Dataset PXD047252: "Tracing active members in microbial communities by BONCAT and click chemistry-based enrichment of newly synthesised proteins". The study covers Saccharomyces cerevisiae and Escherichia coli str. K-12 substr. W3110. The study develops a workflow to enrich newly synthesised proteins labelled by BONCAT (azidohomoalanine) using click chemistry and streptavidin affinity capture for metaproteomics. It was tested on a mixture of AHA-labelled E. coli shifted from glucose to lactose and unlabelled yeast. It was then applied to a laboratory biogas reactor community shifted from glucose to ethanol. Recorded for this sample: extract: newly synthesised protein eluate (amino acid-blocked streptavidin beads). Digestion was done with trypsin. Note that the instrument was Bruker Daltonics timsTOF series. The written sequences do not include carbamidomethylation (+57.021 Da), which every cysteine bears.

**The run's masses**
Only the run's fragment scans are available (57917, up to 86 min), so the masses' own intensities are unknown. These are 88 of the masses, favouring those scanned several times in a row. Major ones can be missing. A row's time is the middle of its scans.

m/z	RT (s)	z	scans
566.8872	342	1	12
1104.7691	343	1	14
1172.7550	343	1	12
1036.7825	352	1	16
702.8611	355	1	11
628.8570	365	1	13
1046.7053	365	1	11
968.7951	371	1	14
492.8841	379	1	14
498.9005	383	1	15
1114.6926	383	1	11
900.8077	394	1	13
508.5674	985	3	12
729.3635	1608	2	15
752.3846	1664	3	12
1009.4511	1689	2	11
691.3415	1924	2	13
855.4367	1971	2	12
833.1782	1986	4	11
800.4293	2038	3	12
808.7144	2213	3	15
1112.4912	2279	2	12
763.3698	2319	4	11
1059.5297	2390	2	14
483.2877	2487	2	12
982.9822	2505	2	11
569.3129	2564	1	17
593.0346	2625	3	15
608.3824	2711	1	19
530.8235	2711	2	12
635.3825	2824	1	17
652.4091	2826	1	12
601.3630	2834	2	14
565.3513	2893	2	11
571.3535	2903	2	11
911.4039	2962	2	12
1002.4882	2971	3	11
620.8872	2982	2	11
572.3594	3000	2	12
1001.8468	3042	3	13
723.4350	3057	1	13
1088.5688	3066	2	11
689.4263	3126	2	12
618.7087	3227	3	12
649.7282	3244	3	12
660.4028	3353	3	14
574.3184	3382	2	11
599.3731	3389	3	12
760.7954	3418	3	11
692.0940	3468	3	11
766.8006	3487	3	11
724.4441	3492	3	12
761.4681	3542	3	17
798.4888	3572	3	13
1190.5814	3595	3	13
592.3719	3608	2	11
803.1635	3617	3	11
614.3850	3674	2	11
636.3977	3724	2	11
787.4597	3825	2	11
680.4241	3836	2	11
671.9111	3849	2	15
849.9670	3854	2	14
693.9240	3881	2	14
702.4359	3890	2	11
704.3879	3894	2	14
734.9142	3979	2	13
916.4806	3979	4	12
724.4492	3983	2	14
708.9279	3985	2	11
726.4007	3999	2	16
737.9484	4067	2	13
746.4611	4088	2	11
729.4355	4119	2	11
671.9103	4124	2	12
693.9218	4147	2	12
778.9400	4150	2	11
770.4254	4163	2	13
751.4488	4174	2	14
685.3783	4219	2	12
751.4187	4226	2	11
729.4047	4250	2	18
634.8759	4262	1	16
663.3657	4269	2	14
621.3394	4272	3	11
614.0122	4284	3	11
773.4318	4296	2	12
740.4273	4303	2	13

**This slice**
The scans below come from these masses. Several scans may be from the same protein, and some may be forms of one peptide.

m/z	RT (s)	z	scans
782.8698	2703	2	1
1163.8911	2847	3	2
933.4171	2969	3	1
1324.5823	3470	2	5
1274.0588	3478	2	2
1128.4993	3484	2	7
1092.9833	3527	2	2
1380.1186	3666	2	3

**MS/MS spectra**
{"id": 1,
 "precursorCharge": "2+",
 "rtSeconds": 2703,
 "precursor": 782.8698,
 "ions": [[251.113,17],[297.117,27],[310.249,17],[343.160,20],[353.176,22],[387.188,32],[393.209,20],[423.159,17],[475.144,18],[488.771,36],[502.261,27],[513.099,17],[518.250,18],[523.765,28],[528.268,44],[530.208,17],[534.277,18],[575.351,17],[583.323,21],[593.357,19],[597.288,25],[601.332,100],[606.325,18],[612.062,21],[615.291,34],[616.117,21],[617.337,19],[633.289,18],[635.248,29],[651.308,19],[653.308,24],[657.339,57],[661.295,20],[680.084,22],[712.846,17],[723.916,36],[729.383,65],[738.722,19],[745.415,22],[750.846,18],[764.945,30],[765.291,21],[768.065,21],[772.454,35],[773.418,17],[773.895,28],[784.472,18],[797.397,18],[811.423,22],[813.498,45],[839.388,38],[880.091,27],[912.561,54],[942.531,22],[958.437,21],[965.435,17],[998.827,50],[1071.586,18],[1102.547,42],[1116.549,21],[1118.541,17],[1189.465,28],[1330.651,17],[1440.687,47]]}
Sequence: QYPIVSIEDGLDES (confidence 0.60)
Protein: Enolase (eno, P0A6Q1), if the peptide is right
Matched peaks:
635.248 → y6
502.261 → b4
601.332 → b5
1102.547 → b10
1330.651 → b12
583.323 → b5-H2O

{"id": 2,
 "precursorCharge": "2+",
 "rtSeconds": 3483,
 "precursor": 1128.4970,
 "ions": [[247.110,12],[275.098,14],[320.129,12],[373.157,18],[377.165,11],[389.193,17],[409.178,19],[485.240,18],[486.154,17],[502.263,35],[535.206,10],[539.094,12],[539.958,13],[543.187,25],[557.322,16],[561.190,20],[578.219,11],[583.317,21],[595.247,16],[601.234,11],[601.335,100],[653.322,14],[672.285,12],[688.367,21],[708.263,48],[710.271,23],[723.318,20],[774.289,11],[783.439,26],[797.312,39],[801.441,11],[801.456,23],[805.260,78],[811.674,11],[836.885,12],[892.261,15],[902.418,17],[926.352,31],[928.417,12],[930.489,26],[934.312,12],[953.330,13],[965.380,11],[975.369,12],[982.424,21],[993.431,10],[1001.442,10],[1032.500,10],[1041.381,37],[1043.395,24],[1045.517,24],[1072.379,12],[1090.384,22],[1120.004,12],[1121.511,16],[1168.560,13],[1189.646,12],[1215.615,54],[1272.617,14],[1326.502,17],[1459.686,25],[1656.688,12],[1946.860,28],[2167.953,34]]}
Sequence: QYPIVSIEDGLDESDWDGFA (confidence 0.99)
Protein: Enolase (eno, P0A6Q1)
Matched peaks:
409.178 → y4
595.247 → y5
710.271 → y6
797.312 → y7
926.352 → y8
1041.381 → y9
1326.502 → y12
502.263 → b4
601.335 → b5
688.367 → b6
801.456 → b7
930.489 → b8
1045.517 → b9
1215.615 → b11
1459.686 → b13
1946.860 → y18-H2O
275.098 → b2-NH3
485.240 → b4-NH3
583.317 → b5-H2O
783.439 → b7-H2O
1120.004 → p-NH3(2+)

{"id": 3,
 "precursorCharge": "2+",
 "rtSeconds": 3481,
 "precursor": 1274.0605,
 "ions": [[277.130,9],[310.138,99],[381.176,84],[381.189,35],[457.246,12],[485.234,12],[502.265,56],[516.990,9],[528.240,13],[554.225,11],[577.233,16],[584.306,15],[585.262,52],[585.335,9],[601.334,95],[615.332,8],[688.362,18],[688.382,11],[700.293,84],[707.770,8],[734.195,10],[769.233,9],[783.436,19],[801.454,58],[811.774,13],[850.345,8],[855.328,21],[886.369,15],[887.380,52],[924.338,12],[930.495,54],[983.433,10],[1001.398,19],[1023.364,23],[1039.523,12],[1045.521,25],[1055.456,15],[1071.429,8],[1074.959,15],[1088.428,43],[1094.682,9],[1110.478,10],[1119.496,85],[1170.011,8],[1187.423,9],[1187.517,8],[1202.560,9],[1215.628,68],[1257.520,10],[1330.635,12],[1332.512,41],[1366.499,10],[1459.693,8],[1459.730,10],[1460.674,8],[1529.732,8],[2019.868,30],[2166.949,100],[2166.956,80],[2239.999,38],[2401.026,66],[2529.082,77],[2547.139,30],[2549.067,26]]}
Relative to scan 2, this peptide measures about 291.13 Da heavier. Shared peaks include scan 2's b4, b5, b6, b7, b8, b9, b11 and b13. Shifted by that mass: that scan's y4 to 700.293 (y6 here), y5 to 886.369 (y7 here), y6 to 1001.398 (y8 here), y7 to 1088.428 (y9 here), y9 to 1332.512 (y11 here).
Sequence: QYPIVSIEDGLDESDWDGFAYQ (confidence 0.99)
Protein: Enolase (eno, P0A6Q1)
Matched peaks:
310.138 → y2
381.176 → y3
528.240 → y4
585.262 → y5
700.293 → y6
886.369 → y7
1001.398 → y8
1088.428 → y9
1332.512 → y11
502.265 → b4
601.334 → b5
688.362 → b6
801.454 → b7
930.495 → b8
1045.521 → b9
1215.628 → b11
1330.635 → b12
1459.693 → b13
2019.868 → b18
2166.949 → b19
2401.026 → b21
485.234 → b4-NH3
584.306 → b5-NH3
783.436 → b7-H2O

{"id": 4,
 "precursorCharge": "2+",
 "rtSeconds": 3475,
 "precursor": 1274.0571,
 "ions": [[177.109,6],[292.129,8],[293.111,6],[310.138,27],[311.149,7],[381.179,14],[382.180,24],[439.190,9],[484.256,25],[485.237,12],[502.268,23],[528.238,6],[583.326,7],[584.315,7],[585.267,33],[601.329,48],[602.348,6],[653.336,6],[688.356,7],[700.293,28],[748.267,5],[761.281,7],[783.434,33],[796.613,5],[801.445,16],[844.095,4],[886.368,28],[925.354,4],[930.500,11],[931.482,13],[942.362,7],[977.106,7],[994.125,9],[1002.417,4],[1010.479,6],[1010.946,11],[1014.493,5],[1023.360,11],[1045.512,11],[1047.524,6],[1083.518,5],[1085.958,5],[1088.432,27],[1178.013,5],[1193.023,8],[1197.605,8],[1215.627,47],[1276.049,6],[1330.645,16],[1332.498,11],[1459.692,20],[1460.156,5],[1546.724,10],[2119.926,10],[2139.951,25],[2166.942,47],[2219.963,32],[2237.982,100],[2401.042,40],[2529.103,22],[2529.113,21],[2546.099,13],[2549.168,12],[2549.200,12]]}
The same precursor as scan 3 and at about the same time. Recurring here: that scan's y2, y3, y4, y5, y6, y7, y9 and y11.
Sequence: QYPIVSIEDGLDESDWDGFAYQ (confidence 0.99)
Protein: Enolase (eno, P0A6Q1)
Matched peaks:
310.138 → y2
381.179 → y3
528.238 → y4
585.267 → y5
700.293 → y6
886.368 → y7
1088.432 → y9
1332.498 → y11
292.129 → b2
502.268 → b4
601.329 → b5
688.356 → b6
801.445 → b7
930.500 → b8
1045.512 → b9
1215.627 → b11
1330.645 → b12
1459.692 → b13
1546.724 → b14
2166.942 → b19
2237.982 → b20
2401.042 → b21
293.111 → y2-NH3
484.256 → b4-H2O
485.237 → b4-NH3
583.326 → b5-H2O
584.315 → b5-NH3
783.434 → b7-H2O
1197.605 → b11-H2O
2219.963 → b20-H2O

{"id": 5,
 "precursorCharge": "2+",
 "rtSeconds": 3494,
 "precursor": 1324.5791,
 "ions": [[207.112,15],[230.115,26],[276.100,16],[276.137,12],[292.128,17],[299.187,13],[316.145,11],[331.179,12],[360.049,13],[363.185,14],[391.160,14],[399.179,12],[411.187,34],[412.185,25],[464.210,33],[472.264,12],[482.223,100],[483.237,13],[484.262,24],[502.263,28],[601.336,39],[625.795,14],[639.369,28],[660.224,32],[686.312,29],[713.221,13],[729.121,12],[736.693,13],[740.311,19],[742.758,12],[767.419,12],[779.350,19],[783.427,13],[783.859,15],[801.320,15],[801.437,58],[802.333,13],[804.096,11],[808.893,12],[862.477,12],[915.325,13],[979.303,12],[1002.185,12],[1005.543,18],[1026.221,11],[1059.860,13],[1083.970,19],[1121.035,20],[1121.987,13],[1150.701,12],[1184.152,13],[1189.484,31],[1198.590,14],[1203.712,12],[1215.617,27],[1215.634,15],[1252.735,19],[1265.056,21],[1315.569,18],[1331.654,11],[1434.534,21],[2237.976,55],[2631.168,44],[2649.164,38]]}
Compared with scan 3, the neutral mass is about 101.04 Da heavier. Recurring here: that scan's b4, b5, b7 and b11. Moved by the same mass: that scan's y3 to 482.223 (y4 here), y5 to 686.312 (y6 here), y9 to 1189.484 (y10 here).
Sequence: QYPIVSIEDGLDESDWDGFAYQT (confidence 0.90)
Protein: Enolase (eno, P0A6Q1)
Matched peaks:
411.187 → y3
482.223 → y4
686.312 → y6
1189.484 → y10
292.128 → b2
502.263 → b4
601.336 → b5
801.437 → b7
1215.634 → b11
2237.976 → b20
230.115 → y2-H2O
464.210 → y4-H2O
484.262 → b4-H2O
783.427 → b7-H2O
1198.590 → b11-NH3
1315.569 → p-H2O(2+)
391.160 → int DGFA
639.369 → int PIVSIE

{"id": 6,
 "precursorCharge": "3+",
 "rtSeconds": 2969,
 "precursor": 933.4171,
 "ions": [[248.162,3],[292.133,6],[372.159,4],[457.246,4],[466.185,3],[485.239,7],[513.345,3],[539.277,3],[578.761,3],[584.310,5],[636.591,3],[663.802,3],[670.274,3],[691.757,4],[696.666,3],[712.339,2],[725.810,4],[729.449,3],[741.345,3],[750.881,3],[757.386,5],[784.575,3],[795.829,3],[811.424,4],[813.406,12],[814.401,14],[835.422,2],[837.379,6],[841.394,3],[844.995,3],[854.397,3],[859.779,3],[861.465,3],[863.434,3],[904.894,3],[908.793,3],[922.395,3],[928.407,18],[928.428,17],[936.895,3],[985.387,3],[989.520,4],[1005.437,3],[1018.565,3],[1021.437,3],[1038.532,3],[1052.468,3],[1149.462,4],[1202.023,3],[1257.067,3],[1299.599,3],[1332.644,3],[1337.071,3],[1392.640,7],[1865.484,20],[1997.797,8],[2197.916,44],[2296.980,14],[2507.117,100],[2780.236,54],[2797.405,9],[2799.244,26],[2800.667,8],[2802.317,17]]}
Sequence: QYPIVSIEDGLDESDWDGFAYQTK + a sodium ion in place of a proton (+21.982 Da) (site open) (confidence 0.40)
Protein: Enolase (eno, P0A6Q1), if the peptide is right
Matched peaks:
248.162 → y2
539.277 → y4
757.386 → y6
814.401 → y7
670.274 → y11(2+)
1997.797 → y17
2197.916 → y19
2296.980 → y20
2507.117 → y22
292.133 → b2
725.810 → y12-H2O(2+)
372.159 → b3-NH3
485.239 → b4-NH3
584.310 → b5-NH3

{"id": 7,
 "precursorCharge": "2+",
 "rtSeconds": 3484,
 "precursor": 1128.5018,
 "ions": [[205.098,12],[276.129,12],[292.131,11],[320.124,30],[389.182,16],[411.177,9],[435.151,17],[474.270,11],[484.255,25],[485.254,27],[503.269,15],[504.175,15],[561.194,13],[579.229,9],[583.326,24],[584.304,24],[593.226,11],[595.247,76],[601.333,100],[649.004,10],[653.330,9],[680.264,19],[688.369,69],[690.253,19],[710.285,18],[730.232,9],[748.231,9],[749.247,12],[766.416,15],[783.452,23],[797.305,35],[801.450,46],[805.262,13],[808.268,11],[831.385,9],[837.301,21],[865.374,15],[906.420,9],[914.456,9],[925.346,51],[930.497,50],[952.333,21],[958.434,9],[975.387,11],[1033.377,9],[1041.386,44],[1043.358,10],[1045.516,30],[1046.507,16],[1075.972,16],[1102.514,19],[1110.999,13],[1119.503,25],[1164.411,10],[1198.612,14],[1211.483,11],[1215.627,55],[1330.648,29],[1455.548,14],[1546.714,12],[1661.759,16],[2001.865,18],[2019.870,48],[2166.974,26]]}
Same precursor as scan 2 and at about the same time. The peaks in common include scan 2's b7, b8, b9, b11, y5, y6, y7 and y9.
Sequence: QYPIVSIEDGLDESDWDGFA (confidence 0.99)
Protein: Enolase (eno, P0A6Q1)
Matched peaks:
595.247 → y5
710.285 → y6
797.305 → y7
1041.386 → y9
1211.483 → y11
1455.548 → y13
292.131 → b2
389.182 → b3
601.333 → b5
688.369 → b6
801.450 → b7
930.497 → b8
1045.516 → b9
1215.627 → b11
1330.648 → b12
1546.714 → b14
1661.759 → b15
2019.870 → b18
2166.974 → b19
484.255 → b4-H2O
583.326 → b5-H2O
584.304 → b5-NH3
783.452 → b7-H2O
1198.612 → b11-NH3
2001.865 → b18-H2O
1119.503 → p-H2O(2+)
205.098 → int GF
320.124 → int DGF
504.175 → int SDWD

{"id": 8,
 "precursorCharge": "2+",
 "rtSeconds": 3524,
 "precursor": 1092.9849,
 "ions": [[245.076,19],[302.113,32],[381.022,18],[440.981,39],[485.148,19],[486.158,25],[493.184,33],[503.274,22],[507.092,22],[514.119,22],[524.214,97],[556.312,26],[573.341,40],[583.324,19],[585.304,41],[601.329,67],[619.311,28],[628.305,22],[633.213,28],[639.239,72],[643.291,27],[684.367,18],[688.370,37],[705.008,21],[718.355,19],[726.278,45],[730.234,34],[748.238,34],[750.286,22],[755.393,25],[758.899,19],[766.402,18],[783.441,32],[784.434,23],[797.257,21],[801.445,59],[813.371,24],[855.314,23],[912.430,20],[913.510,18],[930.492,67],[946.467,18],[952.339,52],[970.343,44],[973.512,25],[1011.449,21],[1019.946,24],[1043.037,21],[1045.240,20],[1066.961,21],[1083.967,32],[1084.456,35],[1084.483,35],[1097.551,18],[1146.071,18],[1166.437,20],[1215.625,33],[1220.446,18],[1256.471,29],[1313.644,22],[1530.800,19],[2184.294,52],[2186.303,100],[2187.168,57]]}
Compared with scan 2, the neutral mass is about 71.02 Da lighter. The peaks in common include scan 2's b5, b6, b7, b8 and b11. Shifted by that mass: that scan's y5 to 524.214 (y4 here), y6 to 639.239 (y5 here), y7 to 726.278 (y6 here), y8 to 855.314 (y7 here), y9 to 970.343 (y8 here).
Sequence: QYPIVSIEDGLDESDWDGF (confidence 0.99)
Protein: Enolase (eno, P0A6Q1)
Matched peaks:
524.214 → y4
639.239 → y5
726.278 → y6
855.314 → y7
970.343 → y8
601.329 → b5
688.370 → b6
801.445 → b7
930.492 → b8
1215.625 → b11
952.339 → y8-H2O
583.324 → b5-H2O
783.441 → b7-H2O
573.341 → a5
1083.967 → p-H2O(2+)
1084.483 → p-NH3(2+)

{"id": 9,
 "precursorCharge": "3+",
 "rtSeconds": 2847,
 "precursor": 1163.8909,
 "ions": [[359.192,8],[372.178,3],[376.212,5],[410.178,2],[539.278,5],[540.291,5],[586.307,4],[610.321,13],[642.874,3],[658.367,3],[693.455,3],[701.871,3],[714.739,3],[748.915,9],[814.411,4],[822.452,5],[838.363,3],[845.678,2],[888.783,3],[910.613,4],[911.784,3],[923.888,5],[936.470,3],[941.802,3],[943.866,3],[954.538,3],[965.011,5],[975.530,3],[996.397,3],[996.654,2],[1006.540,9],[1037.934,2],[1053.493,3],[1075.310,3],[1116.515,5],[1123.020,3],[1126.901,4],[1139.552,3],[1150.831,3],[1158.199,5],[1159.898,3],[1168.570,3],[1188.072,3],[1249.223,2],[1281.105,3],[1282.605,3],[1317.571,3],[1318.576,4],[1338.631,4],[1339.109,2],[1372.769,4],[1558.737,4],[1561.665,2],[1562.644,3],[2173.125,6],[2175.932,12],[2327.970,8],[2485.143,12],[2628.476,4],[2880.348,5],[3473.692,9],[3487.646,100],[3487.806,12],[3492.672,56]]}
Sequence: LEELTKQYPIVSIEDGLDESDWDGFAYQTK (confidence 0.90)
Protein: Enolase (eno, P0A6Q1)
Matched peaks:
376.212 → y3
539.278 → y4
610.321 → y5
814.411 → y7
1317.571 → y11
1561.665 → y13
923.888 → y16(2+)
2175.932 → y19
2485.143 → y22
372.178 → b3
586.307 → b5
822.452 → b14(2+)
965.011 → b17(2+)
2173.125 → b19
1188.072 → b21(2+)
1281.105 → b22(2+)
1338.631 → b23(2+)
2880.348 → b25
359.192 → y3-NH3
748.915 → b13-H2O(2+)
1158.199 → p-NH3(3+)
1318.576 → y11 iso1

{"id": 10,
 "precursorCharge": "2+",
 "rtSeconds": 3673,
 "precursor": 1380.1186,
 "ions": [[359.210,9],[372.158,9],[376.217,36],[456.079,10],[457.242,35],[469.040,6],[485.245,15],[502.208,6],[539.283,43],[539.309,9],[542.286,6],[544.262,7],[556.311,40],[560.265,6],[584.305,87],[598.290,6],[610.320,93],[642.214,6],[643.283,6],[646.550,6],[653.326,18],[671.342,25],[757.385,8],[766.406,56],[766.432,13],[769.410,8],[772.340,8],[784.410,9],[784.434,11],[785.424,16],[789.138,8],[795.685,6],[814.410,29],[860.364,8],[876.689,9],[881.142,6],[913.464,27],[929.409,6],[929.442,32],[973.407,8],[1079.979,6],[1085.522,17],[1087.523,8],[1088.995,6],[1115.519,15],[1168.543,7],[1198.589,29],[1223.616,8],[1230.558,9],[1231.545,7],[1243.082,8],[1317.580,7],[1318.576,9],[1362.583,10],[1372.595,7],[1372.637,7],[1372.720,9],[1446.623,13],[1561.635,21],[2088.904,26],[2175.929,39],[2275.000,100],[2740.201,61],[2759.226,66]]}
Compared with scan 9, the neutral mass is about 730.43 Da lighter. Recurring here: that scan's y3, y4, y5, y7, y11, y13 and y19.
Sequence: [Gln->pyro-Glu]-QYPIVSIEDGLDESDWDGFAYQTK (confidence 0.99)
Protein: Enolase (eno, P0A6Q1)
Matched peaks:
376.217 → y3
539.283 → y4
610.320 → y5
757.385 → y6
814.410 → y7
929.442 → y8
1115.519 → y9
1230.558 → y10
1317.580 → y11
1446.623 → y12
1561.635 → y13
2088.904 → y18
2175.929 → y19
2275.000 → y20
1243.082 → y22(2+)
372.158 → b3
485.245 → b4
584.305 → b5
671.342 → b6
784.434 → b7
913.464 → b8
1085.522 → b10
1198.589 → b11
1079.979 → y19-NH3(2+)
653.326 → b6-H2O
766.406 → b7-H2O
457.242 → a4
556.311 → a5
2759.226 → p
1318.576 → y11 iso1

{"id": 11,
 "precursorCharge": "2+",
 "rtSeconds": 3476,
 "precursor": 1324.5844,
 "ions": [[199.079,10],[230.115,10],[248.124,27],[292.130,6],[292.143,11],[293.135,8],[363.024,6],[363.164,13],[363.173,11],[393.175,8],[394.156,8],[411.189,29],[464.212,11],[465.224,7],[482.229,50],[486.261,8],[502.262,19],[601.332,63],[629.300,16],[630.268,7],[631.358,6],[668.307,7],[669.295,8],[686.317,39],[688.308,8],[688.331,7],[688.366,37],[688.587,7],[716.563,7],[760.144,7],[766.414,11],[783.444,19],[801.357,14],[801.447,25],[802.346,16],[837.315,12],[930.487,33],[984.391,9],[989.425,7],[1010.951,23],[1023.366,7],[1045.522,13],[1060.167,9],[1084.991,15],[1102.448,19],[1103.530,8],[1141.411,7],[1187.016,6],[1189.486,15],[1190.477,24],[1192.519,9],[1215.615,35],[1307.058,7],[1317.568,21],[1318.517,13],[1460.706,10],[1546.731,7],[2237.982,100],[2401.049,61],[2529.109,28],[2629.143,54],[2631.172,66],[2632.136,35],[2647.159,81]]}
Same precursor as scan 5 and at about the same time. Recurring here: that scan's b5, b7, b11, b20, y3, y4, y6 and y10.
Sequence: QYPIVSIEDGLDESDWDGFAYQT (confidence 0.85); YQPIVSIEDGLDESDWDGFAYQT (confidence 0.10)
These differ by one swap of neighbours.
Protein: Enolase (eno, P0A6Q1)
Matched peaks under the best match:
248.124 → y2
411.189 → y3
482.229 → y4
629.300 → y5
686.317 → y6
801.357 → y7
1102.448 → y9
1189.486 → y10
1318.517 → y11
292.130 → b2
502.262 → b4
601.332 → b5
688.366 → b6
801.447 → b7
930.487 → b8
1045.522 → b9
1215.615 → b11
1546.731 → b14
2237.982 → b20
2401.049 → b21
2529.109 → b22
230.115 → y2-H2O
393.175 → y3-H2O
394.156 → y3-NH3
464.212 → y4-H2O
668.307 → y6-H2O
669.295 → y6-NH3
783.444 → b7-H2O
363.164 → int AYQ

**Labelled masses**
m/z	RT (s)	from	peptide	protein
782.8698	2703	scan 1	QYPIVSIEDGLDES (uncertain)	eno, if the peptide is right
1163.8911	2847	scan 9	LEELTKQYPIVSIEDGLDESDWDGFAYQTK	eno
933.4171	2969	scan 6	QYPIVSIEDGLDESDWDGFAYQTK, carrying a sodium ion in place of a proton (+21.982 Da) at an undetermined site (only a guess)	eno, if the peptide is right
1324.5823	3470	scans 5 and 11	QYPIVSIEDGLDESDWDGFAYQT	eno
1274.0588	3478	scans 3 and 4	QYPIVSIEDGLDESDWDGFAYQ	eno
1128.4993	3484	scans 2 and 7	QYPIVSIEDGLDESDWDGFA	eno
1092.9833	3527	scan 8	QYPIVSIEDGLDESDWDGF	eno
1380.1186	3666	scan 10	[Gln->pyro-Glu]-QYPIVSIEDGLDESDWDGFAYQTK	eno

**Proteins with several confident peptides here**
- Scans 2, 3, 4, 5, 7, 8, 9, 10 and 11: 6 peptides of Enolase (eno, P0A6Q1). These scans cover residues 277-306 of its 432 residues. Scans 1 and 6 may belong here too.